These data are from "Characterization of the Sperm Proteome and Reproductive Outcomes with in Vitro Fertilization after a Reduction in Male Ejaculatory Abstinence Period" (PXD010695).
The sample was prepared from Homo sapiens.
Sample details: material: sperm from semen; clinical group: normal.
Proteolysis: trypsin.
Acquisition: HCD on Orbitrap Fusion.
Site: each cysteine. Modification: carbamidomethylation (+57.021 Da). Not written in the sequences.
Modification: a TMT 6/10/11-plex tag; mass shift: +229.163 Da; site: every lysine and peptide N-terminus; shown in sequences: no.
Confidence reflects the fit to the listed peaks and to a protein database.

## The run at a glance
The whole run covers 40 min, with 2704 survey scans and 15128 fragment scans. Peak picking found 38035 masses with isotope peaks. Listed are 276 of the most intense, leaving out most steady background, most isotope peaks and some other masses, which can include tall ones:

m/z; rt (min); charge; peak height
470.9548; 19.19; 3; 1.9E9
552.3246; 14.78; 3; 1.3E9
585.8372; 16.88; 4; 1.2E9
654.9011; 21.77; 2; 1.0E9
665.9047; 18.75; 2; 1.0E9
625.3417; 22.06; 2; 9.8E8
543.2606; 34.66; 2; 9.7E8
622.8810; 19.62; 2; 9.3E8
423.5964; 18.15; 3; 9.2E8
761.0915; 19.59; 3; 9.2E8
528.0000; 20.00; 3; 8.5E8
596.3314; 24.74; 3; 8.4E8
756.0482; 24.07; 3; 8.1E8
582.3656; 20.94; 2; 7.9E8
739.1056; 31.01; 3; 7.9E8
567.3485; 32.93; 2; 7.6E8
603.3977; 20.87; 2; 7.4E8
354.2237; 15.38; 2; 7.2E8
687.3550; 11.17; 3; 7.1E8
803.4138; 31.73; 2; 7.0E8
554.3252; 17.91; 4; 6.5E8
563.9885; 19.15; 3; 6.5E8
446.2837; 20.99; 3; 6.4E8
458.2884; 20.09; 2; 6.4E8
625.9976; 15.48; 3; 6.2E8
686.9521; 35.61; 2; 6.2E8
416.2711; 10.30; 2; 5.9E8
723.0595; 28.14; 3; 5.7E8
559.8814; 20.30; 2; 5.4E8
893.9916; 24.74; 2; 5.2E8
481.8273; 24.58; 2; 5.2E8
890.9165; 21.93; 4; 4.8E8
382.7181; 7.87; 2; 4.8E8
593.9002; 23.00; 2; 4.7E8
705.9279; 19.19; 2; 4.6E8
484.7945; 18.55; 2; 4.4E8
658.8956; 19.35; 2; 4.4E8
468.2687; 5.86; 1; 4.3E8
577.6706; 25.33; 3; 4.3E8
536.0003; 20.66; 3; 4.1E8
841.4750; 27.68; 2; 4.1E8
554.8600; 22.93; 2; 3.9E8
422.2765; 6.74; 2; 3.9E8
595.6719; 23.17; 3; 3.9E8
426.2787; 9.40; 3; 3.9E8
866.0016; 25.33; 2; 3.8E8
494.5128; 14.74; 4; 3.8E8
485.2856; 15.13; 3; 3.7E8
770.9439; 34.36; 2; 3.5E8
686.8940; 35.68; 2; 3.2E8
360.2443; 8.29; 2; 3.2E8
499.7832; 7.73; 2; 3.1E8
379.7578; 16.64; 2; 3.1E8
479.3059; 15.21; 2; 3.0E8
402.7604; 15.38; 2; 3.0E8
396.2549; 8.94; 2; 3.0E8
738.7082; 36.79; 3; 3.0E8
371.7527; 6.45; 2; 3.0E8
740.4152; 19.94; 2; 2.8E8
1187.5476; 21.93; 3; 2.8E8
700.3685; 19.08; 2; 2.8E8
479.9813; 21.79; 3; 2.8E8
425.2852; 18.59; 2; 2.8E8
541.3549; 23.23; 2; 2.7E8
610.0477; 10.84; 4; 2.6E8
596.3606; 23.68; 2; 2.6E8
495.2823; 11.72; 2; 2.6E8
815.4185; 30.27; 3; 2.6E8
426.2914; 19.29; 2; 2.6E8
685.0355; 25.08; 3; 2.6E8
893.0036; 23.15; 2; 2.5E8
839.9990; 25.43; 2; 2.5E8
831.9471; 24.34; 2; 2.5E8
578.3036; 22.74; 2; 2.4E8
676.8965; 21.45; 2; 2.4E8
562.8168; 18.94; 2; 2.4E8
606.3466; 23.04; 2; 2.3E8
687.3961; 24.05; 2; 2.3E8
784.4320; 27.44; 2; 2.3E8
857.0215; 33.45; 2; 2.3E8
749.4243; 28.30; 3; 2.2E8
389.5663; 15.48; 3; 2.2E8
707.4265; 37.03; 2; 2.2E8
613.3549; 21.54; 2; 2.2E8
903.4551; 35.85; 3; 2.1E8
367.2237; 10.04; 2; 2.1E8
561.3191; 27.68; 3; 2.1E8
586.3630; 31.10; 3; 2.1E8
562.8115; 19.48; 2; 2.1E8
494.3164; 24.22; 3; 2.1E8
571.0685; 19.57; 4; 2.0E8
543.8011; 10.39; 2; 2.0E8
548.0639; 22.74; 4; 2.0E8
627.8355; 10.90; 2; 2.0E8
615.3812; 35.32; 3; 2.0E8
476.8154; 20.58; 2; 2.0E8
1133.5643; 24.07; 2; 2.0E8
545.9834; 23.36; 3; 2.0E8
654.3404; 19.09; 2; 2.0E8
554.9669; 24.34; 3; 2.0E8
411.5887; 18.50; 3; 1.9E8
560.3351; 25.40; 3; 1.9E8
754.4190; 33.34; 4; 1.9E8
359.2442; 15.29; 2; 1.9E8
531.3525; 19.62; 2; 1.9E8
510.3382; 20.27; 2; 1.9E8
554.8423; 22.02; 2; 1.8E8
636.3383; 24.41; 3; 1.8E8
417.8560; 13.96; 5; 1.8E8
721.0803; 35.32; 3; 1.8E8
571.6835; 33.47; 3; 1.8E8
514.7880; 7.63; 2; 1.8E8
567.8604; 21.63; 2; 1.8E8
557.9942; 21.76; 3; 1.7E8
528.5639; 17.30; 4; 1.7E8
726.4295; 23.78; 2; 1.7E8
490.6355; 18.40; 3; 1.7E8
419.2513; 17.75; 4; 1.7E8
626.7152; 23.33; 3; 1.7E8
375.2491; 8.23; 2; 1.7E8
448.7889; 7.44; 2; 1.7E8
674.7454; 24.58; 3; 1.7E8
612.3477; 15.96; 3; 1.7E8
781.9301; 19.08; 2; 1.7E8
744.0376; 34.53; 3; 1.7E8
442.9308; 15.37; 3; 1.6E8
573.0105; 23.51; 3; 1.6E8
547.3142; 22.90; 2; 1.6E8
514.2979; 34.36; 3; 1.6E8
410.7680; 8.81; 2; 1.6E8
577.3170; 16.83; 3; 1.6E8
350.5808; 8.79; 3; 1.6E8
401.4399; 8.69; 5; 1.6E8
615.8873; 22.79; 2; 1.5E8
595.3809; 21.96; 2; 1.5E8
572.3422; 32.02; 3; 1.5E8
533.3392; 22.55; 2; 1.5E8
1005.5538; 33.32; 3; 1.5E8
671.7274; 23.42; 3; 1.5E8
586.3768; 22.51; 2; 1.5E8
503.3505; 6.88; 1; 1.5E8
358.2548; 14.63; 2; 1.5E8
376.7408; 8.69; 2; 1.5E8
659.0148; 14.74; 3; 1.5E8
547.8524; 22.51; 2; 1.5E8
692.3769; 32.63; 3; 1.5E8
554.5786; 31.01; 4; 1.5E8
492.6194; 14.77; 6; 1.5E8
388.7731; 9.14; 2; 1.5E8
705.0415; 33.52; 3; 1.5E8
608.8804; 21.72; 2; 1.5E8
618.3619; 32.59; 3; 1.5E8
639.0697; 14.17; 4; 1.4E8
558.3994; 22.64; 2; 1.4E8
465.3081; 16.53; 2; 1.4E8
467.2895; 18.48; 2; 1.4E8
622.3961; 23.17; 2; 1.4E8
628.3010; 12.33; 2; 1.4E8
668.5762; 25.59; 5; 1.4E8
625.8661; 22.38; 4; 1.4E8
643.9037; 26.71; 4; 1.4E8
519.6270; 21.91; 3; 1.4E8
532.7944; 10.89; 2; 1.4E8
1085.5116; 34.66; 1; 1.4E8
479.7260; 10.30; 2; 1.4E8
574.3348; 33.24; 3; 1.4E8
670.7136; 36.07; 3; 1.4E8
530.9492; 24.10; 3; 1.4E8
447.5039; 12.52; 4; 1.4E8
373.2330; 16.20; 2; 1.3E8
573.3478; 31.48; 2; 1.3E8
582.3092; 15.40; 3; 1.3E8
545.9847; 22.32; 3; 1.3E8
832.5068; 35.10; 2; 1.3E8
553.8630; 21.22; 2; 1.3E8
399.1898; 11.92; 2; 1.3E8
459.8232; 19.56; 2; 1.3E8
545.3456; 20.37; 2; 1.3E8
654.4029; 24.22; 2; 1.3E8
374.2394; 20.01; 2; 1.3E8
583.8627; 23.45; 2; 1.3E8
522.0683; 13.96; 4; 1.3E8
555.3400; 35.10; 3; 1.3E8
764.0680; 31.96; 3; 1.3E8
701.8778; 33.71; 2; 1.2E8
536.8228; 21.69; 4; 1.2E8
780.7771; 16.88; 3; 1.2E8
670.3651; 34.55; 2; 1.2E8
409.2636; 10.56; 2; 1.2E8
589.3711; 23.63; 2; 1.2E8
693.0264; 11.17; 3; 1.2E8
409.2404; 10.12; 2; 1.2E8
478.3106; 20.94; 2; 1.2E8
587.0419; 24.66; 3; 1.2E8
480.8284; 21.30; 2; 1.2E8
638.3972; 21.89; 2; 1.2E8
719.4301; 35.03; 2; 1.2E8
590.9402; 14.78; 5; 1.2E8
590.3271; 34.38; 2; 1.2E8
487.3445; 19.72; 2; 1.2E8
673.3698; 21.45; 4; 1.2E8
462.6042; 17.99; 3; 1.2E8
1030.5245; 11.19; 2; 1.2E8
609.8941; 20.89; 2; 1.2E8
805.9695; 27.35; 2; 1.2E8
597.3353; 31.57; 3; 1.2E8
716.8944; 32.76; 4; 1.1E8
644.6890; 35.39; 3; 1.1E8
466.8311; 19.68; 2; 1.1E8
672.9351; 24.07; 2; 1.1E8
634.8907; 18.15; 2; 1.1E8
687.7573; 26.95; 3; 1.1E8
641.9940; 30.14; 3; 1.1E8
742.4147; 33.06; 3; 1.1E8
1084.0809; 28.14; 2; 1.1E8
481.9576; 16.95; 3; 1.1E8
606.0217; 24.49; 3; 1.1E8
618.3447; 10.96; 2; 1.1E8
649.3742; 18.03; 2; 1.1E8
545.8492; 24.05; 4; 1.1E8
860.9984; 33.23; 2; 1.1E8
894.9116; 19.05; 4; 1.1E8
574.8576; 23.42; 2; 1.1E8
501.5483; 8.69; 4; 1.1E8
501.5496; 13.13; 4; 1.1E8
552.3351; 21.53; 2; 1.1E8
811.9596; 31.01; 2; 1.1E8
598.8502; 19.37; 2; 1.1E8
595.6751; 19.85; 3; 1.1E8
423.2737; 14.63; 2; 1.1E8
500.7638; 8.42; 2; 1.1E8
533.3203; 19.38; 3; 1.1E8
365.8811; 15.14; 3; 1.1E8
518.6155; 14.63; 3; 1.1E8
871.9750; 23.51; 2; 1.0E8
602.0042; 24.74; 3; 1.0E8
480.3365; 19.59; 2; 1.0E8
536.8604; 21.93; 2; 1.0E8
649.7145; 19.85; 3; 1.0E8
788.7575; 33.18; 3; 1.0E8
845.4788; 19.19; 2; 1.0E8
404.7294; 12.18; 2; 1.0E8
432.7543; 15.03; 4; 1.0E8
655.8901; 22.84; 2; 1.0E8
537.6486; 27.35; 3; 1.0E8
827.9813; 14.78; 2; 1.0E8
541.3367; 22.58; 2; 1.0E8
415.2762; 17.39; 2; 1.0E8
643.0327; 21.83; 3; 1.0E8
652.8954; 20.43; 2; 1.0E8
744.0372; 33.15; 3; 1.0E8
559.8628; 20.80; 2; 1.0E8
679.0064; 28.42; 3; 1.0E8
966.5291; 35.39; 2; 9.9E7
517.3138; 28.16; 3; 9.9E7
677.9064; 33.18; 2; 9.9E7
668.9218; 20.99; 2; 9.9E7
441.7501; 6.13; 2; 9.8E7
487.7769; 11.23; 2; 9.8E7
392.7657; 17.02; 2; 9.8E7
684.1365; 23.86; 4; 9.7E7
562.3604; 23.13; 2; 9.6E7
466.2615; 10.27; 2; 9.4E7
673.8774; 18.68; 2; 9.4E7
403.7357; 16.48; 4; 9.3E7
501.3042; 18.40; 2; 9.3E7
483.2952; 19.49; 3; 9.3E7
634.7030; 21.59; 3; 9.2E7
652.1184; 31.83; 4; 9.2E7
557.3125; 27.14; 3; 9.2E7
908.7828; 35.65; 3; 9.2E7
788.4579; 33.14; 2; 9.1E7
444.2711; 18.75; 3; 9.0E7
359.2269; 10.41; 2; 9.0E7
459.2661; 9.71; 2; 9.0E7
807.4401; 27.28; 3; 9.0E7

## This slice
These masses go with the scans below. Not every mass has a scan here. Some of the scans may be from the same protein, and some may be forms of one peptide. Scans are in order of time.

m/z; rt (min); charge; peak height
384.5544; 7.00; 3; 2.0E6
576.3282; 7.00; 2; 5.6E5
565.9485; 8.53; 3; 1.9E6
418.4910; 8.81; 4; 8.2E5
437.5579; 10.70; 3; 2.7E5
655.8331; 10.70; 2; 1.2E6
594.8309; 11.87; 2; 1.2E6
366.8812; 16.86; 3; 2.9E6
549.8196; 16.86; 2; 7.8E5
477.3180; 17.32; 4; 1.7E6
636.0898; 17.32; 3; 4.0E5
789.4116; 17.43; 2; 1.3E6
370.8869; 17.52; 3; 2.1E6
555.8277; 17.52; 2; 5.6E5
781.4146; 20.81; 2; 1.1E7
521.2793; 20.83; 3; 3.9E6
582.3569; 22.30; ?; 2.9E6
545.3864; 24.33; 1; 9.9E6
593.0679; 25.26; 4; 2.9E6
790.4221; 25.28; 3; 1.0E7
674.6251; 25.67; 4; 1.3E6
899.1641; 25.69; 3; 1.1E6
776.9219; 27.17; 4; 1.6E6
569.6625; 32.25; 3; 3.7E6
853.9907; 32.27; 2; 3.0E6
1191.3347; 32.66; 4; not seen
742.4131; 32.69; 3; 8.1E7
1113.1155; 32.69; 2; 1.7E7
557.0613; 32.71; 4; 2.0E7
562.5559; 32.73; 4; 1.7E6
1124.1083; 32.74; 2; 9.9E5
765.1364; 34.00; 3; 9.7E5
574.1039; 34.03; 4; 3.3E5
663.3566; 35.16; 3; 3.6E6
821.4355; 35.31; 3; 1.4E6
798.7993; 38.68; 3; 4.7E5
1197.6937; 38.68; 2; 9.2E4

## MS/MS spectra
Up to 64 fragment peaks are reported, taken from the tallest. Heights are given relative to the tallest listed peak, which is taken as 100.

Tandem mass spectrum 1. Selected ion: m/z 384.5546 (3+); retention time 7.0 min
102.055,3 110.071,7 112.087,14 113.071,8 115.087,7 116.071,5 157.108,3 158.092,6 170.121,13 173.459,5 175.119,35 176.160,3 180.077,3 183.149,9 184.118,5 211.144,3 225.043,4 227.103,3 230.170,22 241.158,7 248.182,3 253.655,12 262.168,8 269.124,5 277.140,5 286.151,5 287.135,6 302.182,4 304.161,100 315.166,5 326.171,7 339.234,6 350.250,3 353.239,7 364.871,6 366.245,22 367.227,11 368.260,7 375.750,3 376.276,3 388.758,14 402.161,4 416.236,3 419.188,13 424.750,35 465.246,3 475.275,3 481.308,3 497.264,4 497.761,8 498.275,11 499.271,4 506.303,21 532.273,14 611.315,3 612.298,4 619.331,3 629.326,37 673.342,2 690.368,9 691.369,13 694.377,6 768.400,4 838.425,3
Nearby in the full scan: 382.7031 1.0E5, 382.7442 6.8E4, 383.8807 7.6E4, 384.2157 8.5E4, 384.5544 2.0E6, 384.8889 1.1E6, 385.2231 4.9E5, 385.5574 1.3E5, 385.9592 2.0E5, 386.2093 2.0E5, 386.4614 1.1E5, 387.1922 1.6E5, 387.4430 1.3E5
Peptide: HRPLDER - 99%
Source protein: WASH complex subunit 1 (WASHC1, A8K0Z3) (or a close relative)
Peak identities:
E immonium 102.055
H immonium 110.071
R-NH3 immonium 112.087
y1-H2O 157.108
y1-NH3 158.092
y1 175.119
internal PL-CO 183.149
b1^2 184.118
internal PL 211.144
cleaved tag 230.170
b2-NH3^2 253.655
b2^2 262.168
y2-H2O 286.151
y2-NH3 287.135
b3-NH3^2 302.182
y2 304.161
y5^2 315.166
internal PLD 326.171
a1 339.234
b1 367.227
y3-NH3 402.161
b5-NH3^2 416.236
y3 419.188
b5^2 424.750
b2-NH3 506.303
y4 532.273
y5-H2O 611.315
y5-NH3 612.298
y5 629.326
y6-NH3 768.400

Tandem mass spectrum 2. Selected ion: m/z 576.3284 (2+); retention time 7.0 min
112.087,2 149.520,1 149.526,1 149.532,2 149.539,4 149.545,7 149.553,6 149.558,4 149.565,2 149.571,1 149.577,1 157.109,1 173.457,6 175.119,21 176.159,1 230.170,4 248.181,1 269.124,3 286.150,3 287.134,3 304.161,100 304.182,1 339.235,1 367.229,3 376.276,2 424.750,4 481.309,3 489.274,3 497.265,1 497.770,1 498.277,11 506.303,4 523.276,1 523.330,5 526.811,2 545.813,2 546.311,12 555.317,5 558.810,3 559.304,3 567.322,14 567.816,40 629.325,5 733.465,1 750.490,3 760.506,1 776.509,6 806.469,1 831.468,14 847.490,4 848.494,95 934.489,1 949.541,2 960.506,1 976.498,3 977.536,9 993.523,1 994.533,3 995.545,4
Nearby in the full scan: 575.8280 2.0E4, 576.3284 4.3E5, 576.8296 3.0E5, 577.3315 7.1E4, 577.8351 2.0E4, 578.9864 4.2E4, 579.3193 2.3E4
Same neutral mass as scan 1, at another charge and at about the same time. The peaks in common include scan 1's b1, b5^2, y1, y2 and y5.
Peptide: HRPLDER - 85%
Source protein: WASH complex subunit 1 (WASHC1, A8K0Z3) (or a close relative)
Peak identities:
R-NH3 immonium 112.087
y1-H2O 157.109
y1 175.119
cleaved tag 230.170
y2-H2O 286.150
y2-NH3 287.134
y2 304.161
a1 339.235
b1 367.229
b5^2 424.750
b6^2 489.274
b2-NH3 506.303
b2 523.330
precursor-H2O^2 567.322
precursor-NH3^2 567.816
y5 629.325
b4 733.465
b5-NH3 831.468
b5 848.494
a6 949.541
b6-NH3 960.506
b6 977.536

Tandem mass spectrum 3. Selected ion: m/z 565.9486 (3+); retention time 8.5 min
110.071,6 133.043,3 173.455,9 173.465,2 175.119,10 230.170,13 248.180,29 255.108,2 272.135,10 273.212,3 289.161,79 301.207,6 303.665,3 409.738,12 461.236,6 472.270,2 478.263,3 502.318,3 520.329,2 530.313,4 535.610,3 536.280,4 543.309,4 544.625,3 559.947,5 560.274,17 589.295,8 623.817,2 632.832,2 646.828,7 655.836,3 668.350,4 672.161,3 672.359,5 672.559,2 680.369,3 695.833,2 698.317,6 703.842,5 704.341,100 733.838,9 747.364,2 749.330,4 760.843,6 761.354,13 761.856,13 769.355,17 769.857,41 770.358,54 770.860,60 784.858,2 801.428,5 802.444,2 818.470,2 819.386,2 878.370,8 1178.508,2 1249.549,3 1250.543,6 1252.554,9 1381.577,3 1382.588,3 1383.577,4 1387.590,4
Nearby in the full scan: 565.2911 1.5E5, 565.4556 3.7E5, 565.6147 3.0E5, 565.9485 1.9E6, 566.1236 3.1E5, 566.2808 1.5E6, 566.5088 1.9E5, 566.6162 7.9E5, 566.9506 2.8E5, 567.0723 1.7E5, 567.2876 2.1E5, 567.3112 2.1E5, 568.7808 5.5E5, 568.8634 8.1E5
Peptide: ACQCEGKDNR - 99%
Source protein: Lysophospholipase D GDPD1 (GDPD1, Q8N9F7)
Peak identities:
C(cam) immonium 133.043
y1 175.119
cleaved tag 230.170
y2-NH3 272.135
a1 273.212
y2 289.161
b1 301.207
y5^2 409.738
b2 461.236
internal GKD 530.313
precursor-H2O^3 559.947
precursor-NH3^3 560.274
b3 589.295
b7^2 646.828
b8-NH3^2 695.833
y9^2 698.317
b8^2 704.341
b4 749.330
y5 818.470
b5 878.370

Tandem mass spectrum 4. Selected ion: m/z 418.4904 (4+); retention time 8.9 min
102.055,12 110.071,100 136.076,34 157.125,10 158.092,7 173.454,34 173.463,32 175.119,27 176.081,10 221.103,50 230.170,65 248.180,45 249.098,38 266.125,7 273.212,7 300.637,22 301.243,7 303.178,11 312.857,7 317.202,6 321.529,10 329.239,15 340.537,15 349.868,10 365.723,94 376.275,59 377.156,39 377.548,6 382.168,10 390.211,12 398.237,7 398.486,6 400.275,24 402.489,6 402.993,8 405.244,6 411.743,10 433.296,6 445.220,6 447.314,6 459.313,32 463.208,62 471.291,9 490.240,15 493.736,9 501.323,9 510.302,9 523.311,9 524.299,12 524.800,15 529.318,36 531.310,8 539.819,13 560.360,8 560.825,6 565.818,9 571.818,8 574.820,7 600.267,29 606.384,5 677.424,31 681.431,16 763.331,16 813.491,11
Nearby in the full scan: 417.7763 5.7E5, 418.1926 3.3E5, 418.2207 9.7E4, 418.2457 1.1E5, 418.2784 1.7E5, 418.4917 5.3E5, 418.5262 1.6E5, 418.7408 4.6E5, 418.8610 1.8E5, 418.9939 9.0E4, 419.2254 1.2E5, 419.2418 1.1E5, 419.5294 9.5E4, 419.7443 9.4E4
Peptide: VAEHRPQTM[Oxidation]K - 99%
Source protein: Isoform 5 of Anoctamin-1 (ANO1, Q5XXA6-5) (or a close relative)
Peak identities:
E immonium 102.055
H immonium 110.071
cleaved tag 230.170
a1 301.243
b1 329.239
b7^3 349.868
y1 376.275
b2 400.275
precursor-CH4SO^4 402.489
b5^2 411.743
y2-CH4SO 459.313
a3 501.323
y2 523.311
b7^2 524.299
b7^2+i 524.800
b3 529.318
y7-CH4SO^2 539.819
y3-CH4SO 560.360
b8-H2O^2 565.818
y7^2 571.818
b8^2 574.820

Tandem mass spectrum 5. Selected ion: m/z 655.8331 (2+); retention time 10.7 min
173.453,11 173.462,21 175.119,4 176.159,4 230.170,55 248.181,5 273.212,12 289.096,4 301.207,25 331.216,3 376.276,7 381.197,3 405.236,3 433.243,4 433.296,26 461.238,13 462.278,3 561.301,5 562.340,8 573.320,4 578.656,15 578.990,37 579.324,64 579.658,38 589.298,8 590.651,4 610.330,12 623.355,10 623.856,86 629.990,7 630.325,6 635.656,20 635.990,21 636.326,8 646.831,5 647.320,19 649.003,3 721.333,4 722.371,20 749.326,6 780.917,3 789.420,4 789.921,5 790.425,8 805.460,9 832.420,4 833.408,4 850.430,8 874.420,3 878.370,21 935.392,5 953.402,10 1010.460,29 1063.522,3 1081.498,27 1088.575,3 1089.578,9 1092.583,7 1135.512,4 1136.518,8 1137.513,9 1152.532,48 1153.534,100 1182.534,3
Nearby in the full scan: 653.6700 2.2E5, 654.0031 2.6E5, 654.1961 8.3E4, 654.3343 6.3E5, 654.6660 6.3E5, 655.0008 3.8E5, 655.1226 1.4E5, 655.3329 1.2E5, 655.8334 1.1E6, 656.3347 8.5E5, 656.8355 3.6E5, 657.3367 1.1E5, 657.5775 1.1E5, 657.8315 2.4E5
Against scan 3, this peptide measures about 385.17 Da lighter. Shared peaks include that scan's b1, b2, b3, b4 and b5. Shifted by that mass: that scan's y5 to 433.296 (y2 here).
Peptide: ACQCEGK - 99%
Source protein: Lysophospholipase D GDPD1 (GDPD1, Q8N9F7)
Peak identities:
cleaved tag 230.170
a1 273.212
b1 301.207
y1 376.276
a2 433.243
y2 433.296
b2 461.238
a3 561.301
y3 562.340
b3 589.298
precursor-H2O^2 646.831
precursor-NH3^2 647.320
a4 721.333
y4 722.371
b4 749.326
y5-H2O 832.420
y5-NH3 833.408
y5 850.430
b5 878.370
b6 935.392
y6 1010.460

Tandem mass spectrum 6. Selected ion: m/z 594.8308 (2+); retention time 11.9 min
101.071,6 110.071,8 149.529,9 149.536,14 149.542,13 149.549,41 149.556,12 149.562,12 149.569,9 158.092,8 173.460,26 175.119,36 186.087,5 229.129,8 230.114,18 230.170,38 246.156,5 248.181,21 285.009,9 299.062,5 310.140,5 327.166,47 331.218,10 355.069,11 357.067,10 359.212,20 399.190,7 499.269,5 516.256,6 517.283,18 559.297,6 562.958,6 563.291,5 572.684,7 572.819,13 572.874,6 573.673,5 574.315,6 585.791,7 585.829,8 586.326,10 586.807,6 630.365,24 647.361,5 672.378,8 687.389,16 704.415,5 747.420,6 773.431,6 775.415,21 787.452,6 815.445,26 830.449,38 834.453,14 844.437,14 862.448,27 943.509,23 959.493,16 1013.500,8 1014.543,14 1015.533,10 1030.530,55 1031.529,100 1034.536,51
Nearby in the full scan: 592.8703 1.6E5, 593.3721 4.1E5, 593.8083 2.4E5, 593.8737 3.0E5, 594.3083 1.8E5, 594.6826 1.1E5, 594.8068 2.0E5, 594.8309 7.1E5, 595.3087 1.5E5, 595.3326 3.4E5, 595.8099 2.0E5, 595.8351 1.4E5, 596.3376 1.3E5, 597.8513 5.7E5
Peptide: EGTLGQQAR - 99%
Source protein: FHF complex subunit HOOK-interacting protein 1B (FHIP1B, Q8N612)
Peak identities:
Q immonium 101.071
y1-NH3 158.092
y1 175.119
y2-NH3 229.129
cleaved tag 230.170
y2 246.156
a1 331.218
b1 359.212
b3-H2O 499.269
b3 517.283
y5 559.297
precursor-H2O^2 585.829
precursor-NH3^2 586.326
b4 630.365
y6 672.378
b5 687.389
y7 773.431
a6 787.452
b6 815.445
y8 830.449
b7 943.509
b8 1014.543

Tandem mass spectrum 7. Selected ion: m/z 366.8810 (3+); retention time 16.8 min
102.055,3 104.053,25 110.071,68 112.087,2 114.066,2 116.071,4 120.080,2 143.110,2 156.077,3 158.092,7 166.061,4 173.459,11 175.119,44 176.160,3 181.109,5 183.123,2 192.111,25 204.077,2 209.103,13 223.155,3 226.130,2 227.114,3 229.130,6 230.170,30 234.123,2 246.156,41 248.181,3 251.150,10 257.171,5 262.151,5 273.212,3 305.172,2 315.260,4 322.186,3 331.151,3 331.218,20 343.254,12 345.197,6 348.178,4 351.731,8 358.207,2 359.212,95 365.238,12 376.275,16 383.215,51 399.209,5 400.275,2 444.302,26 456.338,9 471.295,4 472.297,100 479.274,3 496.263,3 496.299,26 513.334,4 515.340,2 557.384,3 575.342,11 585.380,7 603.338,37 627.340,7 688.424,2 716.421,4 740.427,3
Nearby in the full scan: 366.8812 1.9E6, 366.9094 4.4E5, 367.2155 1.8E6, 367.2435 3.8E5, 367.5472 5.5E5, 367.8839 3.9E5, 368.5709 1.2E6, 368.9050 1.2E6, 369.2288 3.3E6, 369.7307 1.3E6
Peptide: ELMLHAR - 99%
Source protein: All-trans retinoic acid-induced differentiation factor (ATRAID, Q6UW56)
Peak identities:
E immonium 102.055
M immonium 104.053
H immonium 110.071
R-NH3 immonium 112.087
y1-NH3 158.092
y1 175.119
internal HA-CO 181.109
y3^2 192.111
internal HA 209.103
internal LH-CO 223.155
y2-NH3 229.130
cleaved tag 230.170
y2 246.156
internal LH 251.150
internal LHA 322.186
a1 331.218
b1 359.212
y3 383.215
a2 444.302
b2 472.297
y4-NH3 479.274
y4 496.299
a3 575.342
b3 603.338
y5 627.340
a4 688.424
b4 716.421
y6 740.427

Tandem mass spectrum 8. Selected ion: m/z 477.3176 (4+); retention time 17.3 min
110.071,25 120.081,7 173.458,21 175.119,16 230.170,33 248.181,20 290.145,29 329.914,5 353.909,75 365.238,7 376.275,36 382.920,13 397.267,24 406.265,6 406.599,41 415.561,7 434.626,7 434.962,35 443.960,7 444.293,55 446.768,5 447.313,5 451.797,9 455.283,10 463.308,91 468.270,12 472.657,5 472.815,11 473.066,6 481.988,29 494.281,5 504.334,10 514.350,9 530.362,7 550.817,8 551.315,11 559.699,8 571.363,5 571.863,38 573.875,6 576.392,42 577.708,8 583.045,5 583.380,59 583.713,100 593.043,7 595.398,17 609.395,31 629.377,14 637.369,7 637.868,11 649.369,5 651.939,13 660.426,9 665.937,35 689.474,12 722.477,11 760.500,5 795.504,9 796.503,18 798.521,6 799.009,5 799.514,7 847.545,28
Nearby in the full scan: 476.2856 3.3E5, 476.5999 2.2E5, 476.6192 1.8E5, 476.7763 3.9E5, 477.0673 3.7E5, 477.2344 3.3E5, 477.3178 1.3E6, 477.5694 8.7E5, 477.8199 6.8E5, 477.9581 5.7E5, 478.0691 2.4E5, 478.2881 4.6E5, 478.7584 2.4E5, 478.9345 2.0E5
Peptide: KKDSALLSK - 99%
Source protein: Isoform 5 of Anoctamin-1 (ANO1, Q5XXA6-5)
Peak identities:
cleaved tag 230.170
b3^3 353.909
y1 376.275
b4^3 382.920
b5^3 406.599
b6^3 444.293
y2 463.308
precursor-H2O^4 472.815
precursor-NH3^4 473.066
b7^3 481.988
b3^2 530.362
b4^2 573.875
y3 576.392
b5^2 609.395
b6^2 665.937
y4 689.474
b7^2 722.477
y6 847.545

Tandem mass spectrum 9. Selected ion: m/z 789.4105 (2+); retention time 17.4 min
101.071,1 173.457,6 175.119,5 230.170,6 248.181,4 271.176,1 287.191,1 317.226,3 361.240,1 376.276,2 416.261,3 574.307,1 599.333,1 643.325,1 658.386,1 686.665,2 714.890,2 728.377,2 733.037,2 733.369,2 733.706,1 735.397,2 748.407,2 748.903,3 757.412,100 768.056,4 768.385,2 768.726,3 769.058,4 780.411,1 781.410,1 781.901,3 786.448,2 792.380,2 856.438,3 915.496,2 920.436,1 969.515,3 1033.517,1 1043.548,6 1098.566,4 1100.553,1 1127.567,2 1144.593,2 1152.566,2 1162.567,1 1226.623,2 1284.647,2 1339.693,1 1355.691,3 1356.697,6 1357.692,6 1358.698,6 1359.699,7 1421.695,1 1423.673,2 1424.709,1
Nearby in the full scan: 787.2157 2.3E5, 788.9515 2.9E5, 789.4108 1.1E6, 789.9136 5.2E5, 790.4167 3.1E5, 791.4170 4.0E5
Peptide: GM[Oxidation]TQEQLEQIR - 90%
Source protein: RIB43A-like with coiled-coils protein 2 (RIBC2, Q9H4K1)
Peak identities:
Q immonium 101.071
y1 175.119
cleaved tag 230.170
y2-NH3 271.176
b1 287.191
y3 416.261
b4-CH4SO 599.333
y5 658.386
b5-CH4SO 728.377
precursor-CH4SO^2 757.412
precursor-H2O^2 780.411
y6 786.448
b5 792.380
b6-CH4SO 856.438
y7 915.496
b6 920.436
b7-CH4SO 969.515
b7 1033.517
y8 1043.548
b8-CH4SO 1098.566
y9-NH3 1127.567
y9 1144.593
b8 1162.567
b9-CH4SO 1226.623

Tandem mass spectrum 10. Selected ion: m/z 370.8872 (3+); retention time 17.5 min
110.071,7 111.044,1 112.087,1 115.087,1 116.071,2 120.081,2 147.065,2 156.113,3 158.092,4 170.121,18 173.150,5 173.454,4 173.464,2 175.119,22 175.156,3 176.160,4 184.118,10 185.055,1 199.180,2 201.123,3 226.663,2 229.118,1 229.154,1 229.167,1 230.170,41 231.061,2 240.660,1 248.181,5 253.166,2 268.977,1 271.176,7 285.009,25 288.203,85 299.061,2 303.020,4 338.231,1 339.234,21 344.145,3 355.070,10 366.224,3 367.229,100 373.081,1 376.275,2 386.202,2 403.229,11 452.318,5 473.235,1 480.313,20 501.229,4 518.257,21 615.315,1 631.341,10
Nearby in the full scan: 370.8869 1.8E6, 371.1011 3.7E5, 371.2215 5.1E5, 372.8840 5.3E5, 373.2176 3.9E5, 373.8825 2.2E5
Peptide: HILDDIR - 99%
Source protein: Sperm acrosome-associated protein 5 (SPACA5, Q96QH8)
Peak identities:
H immonium 110.071
R-NH3 immonium 112.087
y1-NH3 158.092
y1 175.119
b1^2 184.118
internal LD-CO 201.123
internal LD 229.118
cleaved tag 230.170
internal DD 231.061
b2^2 240.660
y2-NH3 271.176
y2 288.203
a1 339.234
internal LDD 344.145
b1 367.229
y3-NH3 386.202
y3 403.229
a2 452.318
b2 480.313
y4-NH3 501.229
y4 518.257
y5 631.341

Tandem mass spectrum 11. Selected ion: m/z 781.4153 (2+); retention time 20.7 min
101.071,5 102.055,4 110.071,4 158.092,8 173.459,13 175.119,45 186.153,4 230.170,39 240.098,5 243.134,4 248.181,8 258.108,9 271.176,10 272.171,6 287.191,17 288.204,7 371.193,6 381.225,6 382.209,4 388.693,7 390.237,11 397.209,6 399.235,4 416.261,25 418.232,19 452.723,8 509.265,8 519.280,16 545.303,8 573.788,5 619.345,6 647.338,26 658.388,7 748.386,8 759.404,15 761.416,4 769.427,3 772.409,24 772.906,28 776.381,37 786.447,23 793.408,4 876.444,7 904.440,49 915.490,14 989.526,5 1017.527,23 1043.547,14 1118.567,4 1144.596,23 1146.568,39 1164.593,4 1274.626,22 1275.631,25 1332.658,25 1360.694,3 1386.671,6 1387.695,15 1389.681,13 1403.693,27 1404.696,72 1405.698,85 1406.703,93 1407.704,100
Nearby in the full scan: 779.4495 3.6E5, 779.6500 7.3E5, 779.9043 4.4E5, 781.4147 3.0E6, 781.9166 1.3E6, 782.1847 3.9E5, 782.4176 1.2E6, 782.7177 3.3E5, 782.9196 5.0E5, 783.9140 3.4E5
Against scan 9, the neutral mass is about 15.99 Da lighter. Recurring here: scan 9's b1, y1, y3, y5, y6, y7, y8 and y9. Shifted by that mass: scan 9's b5 to 776.381, b6 to 904.440, b7 to 1017.527, b8 to 1146.568.
Peptide: GMTQEQLEQIR - 99%
Source protein: RIB43A-like with coiled-coils protein 2 (RIBC2, Q9H4K1)
Peak identities:
Q immonium 101.071
E immonium 102.055
y1-NH3 158.092
y1 175.119
cleaved tag 230.170
internal QE-H2O 240.098
internal LE 243.134
internal QE 258.108
y2-NH3 271.176
b1 287.191
y2 288.204
internal EQL 371.193
a2 390.237
y3-NH3 399.235
y3 416.261
b2 418.232
b3 519.280
y4 545.303
a4 619.345
b4 647.338
y5 658.388
a5 748.386
y6-NH3 769.427
precursor-H2O^2 772.409
precursor-NH3^2 772.906
b5 776.381
y6 786.447
a6 876.444
b6 904.440
y7 915.490
a7 989.526
b7 1017.527
y8 1043.547
a8 1118.567
y9 1144.596
b8 1146.568
b9 1274.626
y10 1275.631

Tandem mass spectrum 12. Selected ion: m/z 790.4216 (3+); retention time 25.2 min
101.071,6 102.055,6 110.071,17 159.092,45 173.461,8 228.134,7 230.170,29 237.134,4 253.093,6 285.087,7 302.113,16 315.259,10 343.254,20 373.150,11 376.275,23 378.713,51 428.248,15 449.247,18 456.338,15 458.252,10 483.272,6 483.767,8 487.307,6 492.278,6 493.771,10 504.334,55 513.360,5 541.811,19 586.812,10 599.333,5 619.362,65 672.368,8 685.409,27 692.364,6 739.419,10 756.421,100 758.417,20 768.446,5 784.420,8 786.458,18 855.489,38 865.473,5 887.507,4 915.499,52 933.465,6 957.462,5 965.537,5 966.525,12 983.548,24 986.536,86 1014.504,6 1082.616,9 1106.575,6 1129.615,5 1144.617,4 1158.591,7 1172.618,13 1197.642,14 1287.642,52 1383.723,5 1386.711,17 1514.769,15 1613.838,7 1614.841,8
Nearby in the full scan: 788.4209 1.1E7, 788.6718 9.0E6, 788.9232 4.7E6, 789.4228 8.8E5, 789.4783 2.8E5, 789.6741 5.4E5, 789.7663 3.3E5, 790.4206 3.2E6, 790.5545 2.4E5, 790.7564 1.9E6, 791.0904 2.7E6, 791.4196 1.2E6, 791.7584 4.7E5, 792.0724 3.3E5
Peptide: IIGGDTEAWDVQVHDQK - 99%
Source protein: RIB43A-like with coiled-coils protein 2 (RIBC2, Q9H4K1)
Peak identities:
Q immonium 101.071
E immonium 102.055
H immonium 110.071
W immonium 159.092
internal VQ 228.134
cleaved tag 230.170
internal VH 237.134
internal HD 253.093
internal WD 302.113
a1 315.259
b1 343.254
internal AWD 373.150
y1 376.275
y4^2 378.713
y5^2 428.248
b2 456.338
y6-H2O^2 483.272
y6-NH3^2 483.767
y2-NH3 487.307
y6^2 492.278
y2 504.334
b3 513.360
y7^2 541.811
y3 619.362
b5 685.409
y9^2 692.364
y4 756.421
b6-H2O 768.446
precursor-H2O^3 784.420
b6 786.458
y5 855.489
a7 887.507
b7 915.499
b15^2 933.465
y15^2 957.462
y6-H2O 965.537
y6-NH3 966.525
y6 983.548
b8 986.536
y7 1082.616
a9 1144.617
b9 1172.618
y8 1197.642
b10 1287.642
y9 1383.723
b11 1386.711
b12 1514.769
b13 1613.838
b13+i 1614.841

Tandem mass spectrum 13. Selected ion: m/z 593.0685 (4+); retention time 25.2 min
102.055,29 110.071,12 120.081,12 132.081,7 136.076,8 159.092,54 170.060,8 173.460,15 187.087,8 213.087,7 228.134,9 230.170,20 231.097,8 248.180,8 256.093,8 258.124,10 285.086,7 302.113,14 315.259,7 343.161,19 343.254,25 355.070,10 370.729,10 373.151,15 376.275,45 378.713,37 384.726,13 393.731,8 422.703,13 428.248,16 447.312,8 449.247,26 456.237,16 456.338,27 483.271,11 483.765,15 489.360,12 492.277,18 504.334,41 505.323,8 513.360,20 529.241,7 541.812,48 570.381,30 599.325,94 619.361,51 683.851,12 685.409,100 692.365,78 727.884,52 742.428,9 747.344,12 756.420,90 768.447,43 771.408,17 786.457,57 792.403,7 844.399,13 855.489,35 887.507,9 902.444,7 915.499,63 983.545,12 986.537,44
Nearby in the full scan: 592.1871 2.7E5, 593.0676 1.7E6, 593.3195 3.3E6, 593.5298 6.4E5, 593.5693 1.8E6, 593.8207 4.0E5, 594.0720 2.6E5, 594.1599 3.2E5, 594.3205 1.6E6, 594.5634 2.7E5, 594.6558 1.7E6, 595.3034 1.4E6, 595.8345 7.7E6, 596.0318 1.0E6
Same neutral mass as scan 12, at another charge and at about the same time. Recurring here: scan 12's y4, y4^2, y5, y5^2, y6, y6^2, y7^2 and y9^2.
Peptide: IIGGDTEAWDVQVHDQK - 99%
Source protein: RIB43A-like with coiled-coils protein 2 (RIBC2, Q9H4K1)
Peak identities:
E immonium 102.055
H immonium 110.071
W immonium 159.092
internal TE-H2O 213.087
internal VQ 228.134
cleaved tag 230.170
internal TE 231.097
internal AW 258.124
internal WD 302.113
a1 315.259
internal DVQ 343.161
b1 343.254
internal AWD 373.151
y1 376.275
y4^2 378.713
y5^2 428.248
b2 456.338
y6-H2O^2 483.271
y6-NH3^2 483.765
y6^2 492.277
y2 504.334
b3 513.360
internal WDVQ 529.241
y7^2 541.812
b4 570.381
y8^2 599.325
y3 619.361
y9-NH3^2 683.851
b5 685.409
y9^2 692.365
y10^2 727.884
y4 756.420
b6-H2O 768.447
b6 786.457
y11^2 792.403
y5 855.489
a7 887.507
b7 915.499
y6 983.545
b8 986.537

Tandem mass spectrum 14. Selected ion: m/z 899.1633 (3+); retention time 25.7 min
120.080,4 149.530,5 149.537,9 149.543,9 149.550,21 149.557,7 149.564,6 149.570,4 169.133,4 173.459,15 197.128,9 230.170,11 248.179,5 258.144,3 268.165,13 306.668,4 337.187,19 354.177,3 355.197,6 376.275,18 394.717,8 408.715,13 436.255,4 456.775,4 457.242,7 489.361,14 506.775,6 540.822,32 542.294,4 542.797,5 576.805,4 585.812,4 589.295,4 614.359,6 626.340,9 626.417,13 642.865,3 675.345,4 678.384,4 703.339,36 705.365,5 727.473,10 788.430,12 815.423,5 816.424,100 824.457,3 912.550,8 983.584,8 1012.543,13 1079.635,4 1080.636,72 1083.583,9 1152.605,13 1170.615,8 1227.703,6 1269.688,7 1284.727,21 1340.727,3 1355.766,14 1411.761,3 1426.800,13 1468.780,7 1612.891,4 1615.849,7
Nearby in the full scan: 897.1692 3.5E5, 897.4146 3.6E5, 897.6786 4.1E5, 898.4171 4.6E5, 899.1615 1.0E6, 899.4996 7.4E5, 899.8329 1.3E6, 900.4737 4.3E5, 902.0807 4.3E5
Peptide: AAGCNIPVASVAAGFPAGQTHLK - 99%
Source protein: Deoxyribose-phosphate aldolase (DERA, Q9Y315)
Peak identities:
F immonium 120.080
internal PV-CO 169.133
internal PV 197.128
cleaved tag 230.170
internal VAS 258.144
internal PVA 268.165
internal PAGQ 354.177
internal PVAS 355.197
y1 376.275
y6^2 456.775
y2 489.361
y8^2 540.822
b4 589.295
y9^2 614.359
y3 626.417
y10^2 642.865
a5 675.345
y11^2 678.384
b5 703.339
y4 727.473
a6 788.430
b6 816.424
y6 912.550
y7 983.584
b8 1012.543
y8 1080.636
b9 1083.583
b10-H2O 1152.605
b10 1170.615
y9 1227.703
b11 1269.688
y10 1284.727
b12 1340.727
y11 1355.766
b13 1411.761
y12 1426.800
b14 1468.780
y14 1612.891
b15 1615.849

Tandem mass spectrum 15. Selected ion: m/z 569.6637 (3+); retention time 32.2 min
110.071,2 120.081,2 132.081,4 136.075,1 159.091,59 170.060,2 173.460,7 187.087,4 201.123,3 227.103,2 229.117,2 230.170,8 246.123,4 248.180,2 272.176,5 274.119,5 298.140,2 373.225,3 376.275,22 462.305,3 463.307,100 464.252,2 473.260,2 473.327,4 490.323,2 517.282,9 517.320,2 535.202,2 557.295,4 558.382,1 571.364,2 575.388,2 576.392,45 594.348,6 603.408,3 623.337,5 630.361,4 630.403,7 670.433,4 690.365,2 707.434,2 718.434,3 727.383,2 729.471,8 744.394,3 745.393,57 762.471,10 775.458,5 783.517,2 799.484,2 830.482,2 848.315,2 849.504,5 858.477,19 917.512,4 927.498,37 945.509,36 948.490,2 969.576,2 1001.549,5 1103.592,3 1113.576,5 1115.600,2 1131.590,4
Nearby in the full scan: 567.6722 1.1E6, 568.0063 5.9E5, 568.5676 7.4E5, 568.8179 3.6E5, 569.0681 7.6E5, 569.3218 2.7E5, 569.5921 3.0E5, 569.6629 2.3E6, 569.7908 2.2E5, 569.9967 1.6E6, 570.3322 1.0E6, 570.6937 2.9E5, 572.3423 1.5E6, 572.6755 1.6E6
Peptide: GTELDLSWISK - 99%
Source protein: Deoxyribose-phosphate aldolase (DERA, Q9Y315)
Peak identities:
W immonium 159.091
internal LS 201.123
internal LD 229.117
cleaved tag 230.170
internal SW-CO 246.123
internal SW 274.119
y4-NH3^2 373.225
y1 376.275
y2 463.307
b3 517.282
y3-H2O 558.382
y3 576.392
b4 630.361
b5-H2O 727.383
b5 745.393
y4 762.471
a6 830.482
y5 849.504
b6 858.477
a7 917.512
b7-H2O 927.498
b7 945.509
a8 1103.592
b8-H2O 1113.576
b8 1131.590

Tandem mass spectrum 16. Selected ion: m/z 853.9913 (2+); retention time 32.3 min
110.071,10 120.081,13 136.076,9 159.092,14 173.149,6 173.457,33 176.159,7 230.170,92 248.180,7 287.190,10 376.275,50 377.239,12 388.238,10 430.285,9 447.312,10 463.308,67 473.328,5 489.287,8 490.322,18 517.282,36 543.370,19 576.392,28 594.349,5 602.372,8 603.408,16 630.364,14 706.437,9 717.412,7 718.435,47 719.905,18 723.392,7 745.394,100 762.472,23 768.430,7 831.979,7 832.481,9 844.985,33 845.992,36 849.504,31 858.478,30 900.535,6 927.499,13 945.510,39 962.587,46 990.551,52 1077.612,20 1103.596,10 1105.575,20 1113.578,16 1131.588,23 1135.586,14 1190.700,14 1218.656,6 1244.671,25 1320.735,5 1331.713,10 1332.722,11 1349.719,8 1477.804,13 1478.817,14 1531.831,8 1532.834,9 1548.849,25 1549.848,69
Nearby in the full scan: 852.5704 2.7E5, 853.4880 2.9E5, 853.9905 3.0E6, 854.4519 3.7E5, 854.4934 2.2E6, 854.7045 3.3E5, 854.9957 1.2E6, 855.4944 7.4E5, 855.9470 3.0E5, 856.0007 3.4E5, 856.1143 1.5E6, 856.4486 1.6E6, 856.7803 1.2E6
Same neutral mass as scan 15, in a different charge state and at about the same time. Shared peaks include scan 15's b6, b7, b8, y1, y2, y3, y4 and y5.
Peptide: GTELDLSWISK - 99%
Source protein: Deoxyribose-phosphate aldolase (DERA, Q9Y315)
Peak identities:
W immonium 159.092
cleaved tag 230.170
b1 287.190
y1 376.275
b2 388.238
y2 463.308
a3 489.287
b3 517.282
y3 576.392
a4 602.372
b4 630.364
b5 745.394
y4 762.472
y5-NH3 832.481
precursor-H2O^2 844.985
y5 849.504
b6 858.478
b7-H2O 927.499
b7 945.510
y6 962.587
y7 1077.612
a8 1103.596
b8-H2O 1113.578
b8 1131.588
y8 1190.700
b9 1244.671
b10 1331.713
b10+i 1332.722

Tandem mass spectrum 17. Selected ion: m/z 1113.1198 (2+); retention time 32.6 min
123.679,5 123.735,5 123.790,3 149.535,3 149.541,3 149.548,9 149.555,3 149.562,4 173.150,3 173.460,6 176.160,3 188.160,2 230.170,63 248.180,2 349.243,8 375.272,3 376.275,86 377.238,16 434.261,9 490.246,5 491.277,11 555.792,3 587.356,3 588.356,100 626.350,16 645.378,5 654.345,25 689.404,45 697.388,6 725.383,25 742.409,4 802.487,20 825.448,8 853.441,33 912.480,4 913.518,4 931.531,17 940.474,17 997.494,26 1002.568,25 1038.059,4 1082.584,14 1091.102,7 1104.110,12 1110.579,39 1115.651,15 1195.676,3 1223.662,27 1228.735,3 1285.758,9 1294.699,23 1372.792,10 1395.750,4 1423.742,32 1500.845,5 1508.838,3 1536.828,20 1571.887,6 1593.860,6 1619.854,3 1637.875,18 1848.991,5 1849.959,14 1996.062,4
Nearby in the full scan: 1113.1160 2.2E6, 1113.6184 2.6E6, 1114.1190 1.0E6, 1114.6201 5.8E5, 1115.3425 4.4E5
Peptide: FGGYAQSGLLAEITPDK - 99%
Source protein: Maltose/maltodextrin-binding periplasmic protein (malE, P0AEX9, Escherichia coli)
Peak identities:
cleaved tag 230.170
a1 349.243
y1 376.275
b1 377.238
b2 434.261
b3 491.277
y3 588.356
a4 626.350
b4 654.345
y4 689.404
a5 697.388
b5 725.383
y12-NH3^2 742.409
y5 802.487
a6 825.448
b6 853.441
a7 912.480
y6-H2O 913.518
y6 931.531
b7 940.474
b8 997.494
y7 1002.568
a9 1082.584
precursor-H2O^2 1104.110
b9 1110.579
y8 1115.651
a10 1195.676
b10 1223.662
y9 1228.735
y10 1285.758
b11 1294.699
y11 1372.792
a12 1395.750
b12 1423.742
y12 1500.845
a13 1508.838
b13 1536.828
y13 1571.887
b14-H2O 1619.854
b14 1637.875
y16 1848.991
b16 1849.959

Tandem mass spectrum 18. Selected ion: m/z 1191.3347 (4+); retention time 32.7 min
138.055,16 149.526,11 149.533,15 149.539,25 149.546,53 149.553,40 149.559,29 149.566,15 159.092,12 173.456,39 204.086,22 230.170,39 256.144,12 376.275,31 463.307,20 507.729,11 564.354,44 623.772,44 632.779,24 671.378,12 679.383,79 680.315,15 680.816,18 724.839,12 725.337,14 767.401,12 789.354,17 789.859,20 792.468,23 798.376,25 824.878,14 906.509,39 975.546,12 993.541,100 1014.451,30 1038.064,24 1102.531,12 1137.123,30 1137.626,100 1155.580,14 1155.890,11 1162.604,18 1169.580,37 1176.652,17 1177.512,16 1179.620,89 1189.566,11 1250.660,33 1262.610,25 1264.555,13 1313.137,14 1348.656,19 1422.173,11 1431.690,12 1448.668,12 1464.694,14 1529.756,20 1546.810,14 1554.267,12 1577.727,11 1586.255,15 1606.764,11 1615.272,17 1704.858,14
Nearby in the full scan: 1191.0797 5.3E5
Peptide: HMNADTDYSIAEAAFNKGETAM[Oxidation]TINGPWAWSNIDTSK with an M+1 precursor - 85% / HMNADTDYSIAEAAFNKGETAM[Oxidation]TIN[Deamidated]GPWAWSNIDTSK - 15%
The 1 Da shift has two readings: isotope or deamidation.
Source protein: Maltose/maltodextrin-binding periplasmic protein (malE, P0AEX9, Escherichia coli)
Peak identities under the best match:
W immonium 159.092
cleaved tag 230.170
y1 376.275
y2 463.307
b7^2 507.729
y3 564.354
b9-H2O^2 623.772
b9^2 632.779
y4 679.383
b10-H2O^2 680.315
b10-H2O^2+i 680.816
b11^2 724.839
b11^2+i 725.337
y11^2 767.401
b12^2 789.354
b12^2+i 789.859
y5 792.468
b5 798.376
b13^2 824.878
y6 906.509
y7 993.541
b7 1014.451
y8-NH3 1162.604
b17^2 1169.580
b8 1177.512
y8 1179.620
y9 1250.660
b19^2 1262.610
b9 1264.555
b20^2 1313.137
b21^2 1348.656
b22^2 1422.173
b11 1448.668
b25^2 1586.255
y13 1704.858

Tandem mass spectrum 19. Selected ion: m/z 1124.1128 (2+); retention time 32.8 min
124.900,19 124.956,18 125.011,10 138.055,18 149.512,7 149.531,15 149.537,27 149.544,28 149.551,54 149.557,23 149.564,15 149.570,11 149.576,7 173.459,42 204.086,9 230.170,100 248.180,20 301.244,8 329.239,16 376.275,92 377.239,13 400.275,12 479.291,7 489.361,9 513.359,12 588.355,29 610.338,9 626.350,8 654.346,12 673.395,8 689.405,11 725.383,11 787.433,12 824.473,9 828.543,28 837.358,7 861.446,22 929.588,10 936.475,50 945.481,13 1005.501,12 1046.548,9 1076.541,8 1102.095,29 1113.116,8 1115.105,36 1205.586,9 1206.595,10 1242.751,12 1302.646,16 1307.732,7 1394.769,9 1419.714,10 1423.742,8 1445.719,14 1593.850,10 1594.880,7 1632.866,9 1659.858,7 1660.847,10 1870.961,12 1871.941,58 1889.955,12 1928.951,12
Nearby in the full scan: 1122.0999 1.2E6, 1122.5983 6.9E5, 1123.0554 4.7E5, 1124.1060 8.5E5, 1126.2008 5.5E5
Against scan 17, this peptide measures about 21.99 Da heavier. The peaks in common include scan 17's b1, b4, b5, y1, y3 and y4. Moved by the same mass: that scan's b12 to 1445.719, b14 to 1659.858, b16 to 1871.941, y10 to 1307.732, y11 to 1394.769.
Peptide: FGGYAQSGLLAEITPDK plus a sodium ion in place of a proton (+21.982 Da), site not determined - 90%
Source protein: Maltose/maltodextrin-binding periplasmic protein (malE, P0AEX9, Escherichia coli)
Peak identities:
cleaved tag 230.170
y1 376.275
b1 377.239
y3 588.355
a4 626.350
b4 654.346
y4 689.405
b5 725.383
y6-NH3 936.475
precursor-H2O^2 1115.105
y10 1307.732
y11 1394.769
b12 1445.719
y13 1593.850
b14 1659.858
b14+i 1660.847
y16 1870.961
b16 1871.941

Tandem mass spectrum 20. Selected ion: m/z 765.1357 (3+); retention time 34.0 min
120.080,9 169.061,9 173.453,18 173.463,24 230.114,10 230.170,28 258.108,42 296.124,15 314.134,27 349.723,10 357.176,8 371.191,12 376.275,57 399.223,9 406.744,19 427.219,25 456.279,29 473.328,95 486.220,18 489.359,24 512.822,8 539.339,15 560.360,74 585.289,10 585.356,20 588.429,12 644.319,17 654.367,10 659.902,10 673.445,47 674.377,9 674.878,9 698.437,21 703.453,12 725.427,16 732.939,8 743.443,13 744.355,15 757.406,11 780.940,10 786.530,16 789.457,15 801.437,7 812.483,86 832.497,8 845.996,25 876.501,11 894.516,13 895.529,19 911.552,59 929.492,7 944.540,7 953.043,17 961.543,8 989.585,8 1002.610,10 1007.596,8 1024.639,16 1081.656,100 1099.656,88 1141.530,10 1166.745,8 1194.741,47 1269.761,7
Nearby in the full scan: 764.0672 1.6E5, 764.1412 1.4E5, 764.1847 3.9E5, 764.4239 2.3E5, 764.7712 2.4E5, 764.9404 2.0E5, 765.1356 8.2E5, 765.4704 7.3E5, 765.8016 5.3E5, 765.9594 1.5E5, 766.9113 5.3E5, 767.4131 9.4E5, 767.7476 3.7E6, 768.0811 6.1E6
Peptide: INAGLNVIGIPSEIISPK - 99%
Source protein: Pyruvate dehydrogenase phosphatase regulatory subunit, mitochondrial (PDPR, Q8NCN5)
Peak identities:
cleaved tag 230.170
internal PSE-H2O 296.124
internal PSE 314.134
y1 376.275
internal IPSE 427.219
y2 473.328
y3 560.360
b4 585.356
y4 673.445
b5 698.437
y5 786.530
b6 812.483
b7 911.552
y7 1002.610
b8 1024.639
b9 1081.656
y8 1099.656
a10 1166.745
b10 1194.741
y10 1269.761

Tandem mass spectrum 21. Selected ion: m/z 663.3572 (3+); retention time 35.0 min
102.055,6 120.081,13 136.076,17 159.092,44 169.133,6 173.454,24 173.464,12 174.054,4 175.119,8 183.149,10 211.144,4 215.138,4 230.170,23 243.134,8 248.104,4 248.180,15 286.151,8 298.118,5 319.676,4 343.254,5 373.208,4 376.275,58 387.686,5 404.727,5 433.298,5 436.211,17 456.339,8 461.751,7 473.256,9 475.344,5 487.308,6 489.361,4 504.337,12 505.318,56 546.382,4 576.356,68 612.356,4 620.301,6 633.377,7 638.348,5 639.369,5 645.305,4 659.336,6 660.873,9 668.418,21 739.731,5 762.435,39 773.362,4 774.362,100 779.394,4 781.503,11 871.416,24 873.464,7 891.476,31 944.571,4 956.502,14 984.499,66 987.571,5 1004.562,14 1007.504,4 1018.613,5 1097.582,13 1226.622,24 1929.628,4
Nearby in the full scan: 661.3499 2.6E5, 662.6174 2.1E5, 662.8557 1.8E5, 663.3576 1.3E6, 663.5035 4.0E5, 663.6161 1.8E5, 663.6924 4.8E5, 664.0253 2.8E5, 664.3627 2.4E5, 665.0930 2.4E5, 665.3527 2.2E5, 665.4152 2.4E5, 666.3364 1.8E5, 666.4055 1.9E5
Peptide: NEWDPIIEWAEK - 99%
Source protein: ATP synthase mitochondrial F1 complex assembly factor 2 (ATPAF2, Q8N5M1)
Peak identities:
E immonium 102.055
W immonium 159.092
internal PI-CO 183.149
internal PI 211.144
internal IE-CO 215.138
cleaved tag 230.170
internal IE 243.134
y4-NH3^2 373.208
y1 376.275
b2 473.256
y2-H2O 487.308
y2 505.318
y3 576.356
b3 659.336
y4 762.435
b4 774.362
b5 871.416
y5-H2O 873.464
y5 891.476
a6 956.502
b6 984.499
y6 1004.562
b7 1097.582
b8 1226.622

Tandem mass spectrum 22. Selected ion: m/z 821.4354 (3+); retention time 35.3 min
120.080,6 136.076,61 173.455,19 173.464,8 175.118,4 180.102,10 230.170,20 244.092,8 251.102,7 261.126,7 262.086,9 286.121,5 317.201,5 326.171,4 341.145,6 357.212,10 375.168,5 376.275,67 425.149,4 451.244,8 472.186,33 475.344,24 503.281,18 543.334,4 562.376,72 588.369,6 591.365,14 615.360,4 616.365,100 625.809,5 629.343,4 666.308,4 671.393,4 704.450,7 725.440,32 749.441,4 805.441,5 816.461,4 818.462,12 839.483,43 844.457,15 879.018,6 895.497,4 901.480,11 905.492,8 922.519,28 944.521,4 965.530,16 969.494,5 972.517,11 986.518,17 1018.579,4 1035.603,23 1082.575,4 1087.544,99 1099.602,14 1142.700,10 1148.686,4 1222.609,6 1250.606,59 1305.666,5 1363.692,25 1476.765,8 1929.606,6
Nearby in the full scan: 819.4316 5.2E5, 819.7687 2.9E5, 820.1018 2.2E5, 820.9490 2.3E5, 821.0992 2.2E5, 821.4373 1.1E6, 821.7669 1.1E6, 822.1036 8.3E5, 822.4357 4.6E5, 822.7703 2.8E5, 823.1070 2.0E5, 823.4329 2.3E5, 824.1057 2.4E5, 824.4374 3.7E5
Peptide: SWLPMGADYIIM[Oxidation]NYSVK - 99%
Source protein: START domain-containing protein 10 (STARD10, Q9Y365)
Peak identities:
Y immonium 136.076
cleaved tag 230.170
internal GAD 244.092
internal YS 251.102
internal IM[Oxidation] 261.126
internal M[Oxidation]N 262.086
internal PMG 286.121
b1 317.201
internal IM[Oxidation]N 375.168
y1 376.275
internal M[Oxidation]NY 425.149
internal PMGAD 472.186
y2 475.344
b2 503.281
y3 562.376
a3 588.369
b3 616.365
y4 725.440
a5 816.461
y5 839.483
b5 844.457
b6 901.480
y6-CH4SO 922.519
a7 944.521
y6-NH3 969.494
b7 972.517
y6 986.518
y7-CH4SO 1035.603
y7-NH3 1082.575
b8 1087.544
y7 1099.602
y8-CH4SO 1148.686
a9 1222.609
b9 1250.606
b10 1363.692
b11 1476.765

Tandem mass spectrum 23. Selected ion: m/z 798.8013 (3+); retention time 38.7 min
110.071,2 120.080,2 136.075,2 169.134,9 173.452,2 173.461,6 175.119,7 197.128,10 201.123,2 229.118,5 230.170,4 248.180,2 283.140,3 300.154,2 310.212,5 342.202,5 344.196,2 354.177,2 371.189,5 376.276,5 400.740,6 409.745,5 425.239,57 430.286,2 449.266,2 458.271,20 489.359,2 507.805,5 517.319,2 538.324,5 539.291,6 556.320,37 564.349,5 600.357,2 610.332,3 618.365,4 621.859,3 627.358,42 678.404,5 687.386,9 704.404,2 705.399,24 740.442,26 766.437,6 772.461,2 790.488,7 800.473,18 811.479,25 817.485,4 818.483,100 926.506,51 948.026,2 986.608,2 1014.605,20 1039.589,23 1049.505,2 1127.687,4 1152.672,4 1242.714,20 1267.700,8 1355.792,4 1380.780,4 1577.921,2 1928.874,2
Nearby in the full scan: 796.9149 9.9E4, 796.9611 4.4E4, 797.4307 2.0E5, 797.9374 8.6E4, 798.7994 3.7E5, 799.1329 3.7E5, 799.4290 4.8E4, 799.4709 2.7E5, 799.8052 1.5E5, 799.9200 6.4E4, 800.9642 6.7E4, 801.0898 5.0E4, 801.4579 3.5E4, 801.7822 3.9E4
Peptide: SISTSLPVLDLIDAIAPNAVR - 99%
Source protein: Plastin-1 (PLS1, Q14651)
Peak identities:
internal PV-CO 169.134
y1 175.119
internal PV 197.128
internal IS 201.123
internal LD 229.118
cleaved tag 230.170
internal APN 283.140
internal IDA 300.154
internal LPV 310.212
internal LDL 342.202
internal APNA 354.177
internal DAIA 371.189
internal PVLD 425.239
b2 430.286
b3 517.319
internal PVLDL 538.324
y5-NH3 539.291
y5 556.320
b4-H2O 600.357
y6-NH3 610.332
b4 618.365
y6 627.358
b5-H2O 687.386
b5 705.399
y7 740.442
a6 790.488
b6-H2O 800.473
y8 811.479
b6 818.483
y9 926.506
a8 986.608
b8 1014.605
y10 1039.589
b9 1127.687
y11 1152.672
b10 1242.714
y12 1267.700
b11 1355.792
y13 1380.780

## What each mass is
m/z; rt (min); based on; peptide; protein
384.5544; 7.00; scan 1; HRPLDER; WASHC1 (or a close relative)
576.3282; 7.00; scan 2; HRPLDER; WASHC1 (or a close relative)
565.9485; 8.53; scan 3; ACQCEGKDNR; GDPD1
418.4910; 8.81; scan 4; VAEHRPQTM[Oxidation]K; ANO1 (or a close relative)
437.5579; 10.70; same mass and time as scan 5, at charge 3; ACQCEGK; GDPD1
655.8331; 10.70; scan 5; ACQCEGK; GDPD1
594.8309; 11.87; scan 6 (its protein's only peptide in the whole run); EGTLGQQAR; FHIP1B (rests on one peptide)
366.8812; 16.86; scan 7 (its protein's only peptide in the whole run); ELMLHAR; ATRAID (rests on one peptide)
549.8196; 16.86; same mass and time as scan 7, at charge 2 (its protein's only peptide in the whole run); ELMLHAR; ATRAID (rests on one peptide)
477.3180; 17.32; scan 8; KKDSALLSK; ANO1
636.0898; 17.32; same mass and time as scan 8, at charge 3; KKDSALLSK; ANO1
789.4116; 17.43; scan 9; GM[Oxidation]TQEQLEQIR; RIBC2
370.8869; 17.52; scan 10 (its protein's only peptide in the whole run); HILDDIR; SPACA5 (rests on one peptide)
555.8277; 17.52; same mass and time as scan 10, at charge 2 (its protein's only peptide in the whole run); HILDDIR; SPACA5 (rests on one peptide)
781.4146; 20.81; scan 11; GMTQEQLEQIR; RIBC2
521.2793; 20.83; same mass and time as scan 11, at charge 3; GMTQEQLEQIR; RIBC2
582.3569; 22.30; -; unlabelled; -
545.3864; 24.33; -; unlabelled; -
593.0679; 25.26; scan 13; IIGGDTEAWDVQVHDQK; RIBC2
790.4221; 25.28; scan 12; IIGGDTEAWDVQVHDQK; RIBC2
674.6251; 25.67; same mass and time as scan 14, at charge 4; AAGCNIPVASVAAGFPAGQTHLK; DERA
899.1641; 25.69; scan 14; AAGCNIPVASVAAGFPAGQTHLK; DERA
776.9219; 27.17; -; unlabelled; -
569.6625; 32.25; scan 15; GTELDLSWISK; DERA
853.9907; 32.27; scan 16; GTELDLSWISK; DERA
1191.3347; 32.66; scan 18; HMNADTDYSIAEAAFNKGETAM[Oxidation]TINGPWAWSNIDTSK with an M+1 precursor; malE
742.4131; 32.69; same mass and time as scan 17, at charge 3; FGGYAQSGLLAEITPDK; malE
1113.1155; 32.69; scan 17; FGGYAQSGLLAEITPDK; malE
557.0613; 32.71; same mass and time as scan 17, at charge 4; FGGYAQSGLLAEITPDK; malE
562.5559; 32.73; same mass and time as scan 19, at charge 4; FGGYAQSGLLAEITPDK, carrying a sodium ion in place of a proton (+21.982 Da) at an undetermined site; malE
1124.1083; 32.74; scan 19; FGGYAQSGLLAEITPDK + a sodium ion in place of a proton (+21.982 Da) (site open); malE
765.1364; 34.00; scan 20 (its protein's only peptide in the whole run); INAGLNVIGIPSEIISPK; PDPR (rests on one peptide)
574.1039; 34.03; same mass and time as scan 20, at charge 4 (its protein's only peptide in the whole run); INAGLNVIGIPSEIISPK; PDPR (rests on one peptide)
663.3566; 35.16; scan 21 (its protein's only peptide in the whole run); NEWDPIIEWAEK; ATPAF2 (rests on one peptide)
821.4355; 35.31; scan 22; SWLPMGADYIIM[Oxidation]NYSVK; STARD10
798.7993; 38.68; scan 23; SISTSLPVLDLIDAIAPNAVR; PLS1
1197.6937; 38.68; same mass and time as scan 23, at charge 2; SISTSLPVLDLIDAIAPNAVR; PLS1

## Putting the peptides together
- Scans 3 and 5: 2 peptides of Lysophospholipase D GDPD1 (GDPD1, Q8N9F7). These scans cover residues 123-132 of its 314 residues.
- Scans 4 and 8: 2 peptides of Isoform 5 of Anoctamin-1 (ANO1, Q5XXA6-5). These scans cover residues 250-259 and 314-322 of its 1049 residues. 1 of the peptides could also come from a close relative.
- Scans 9, 11, 12 and 13: 2 peptides of RIB43A-like with coiled-coils protein 2 (RIBC2, Q9H4K1). These scans cover residues 41-57 and 280-290 of its 382 residues.
- Scans 14, 15 and 16: 2 peptides of Deoxyribose-phosphate aldolase (DERA, Q9Y315). These scans cover residues 7-17 and 115-137 of its 318 residues.
- Scans 17, 18 and 19: 2 peptides of Maltose/maltodextrin-binding periplasmic protein (malE, P0AEX9, Escherichia coli). These scans cover residues 93-109 and 229-265 of its 396 residues.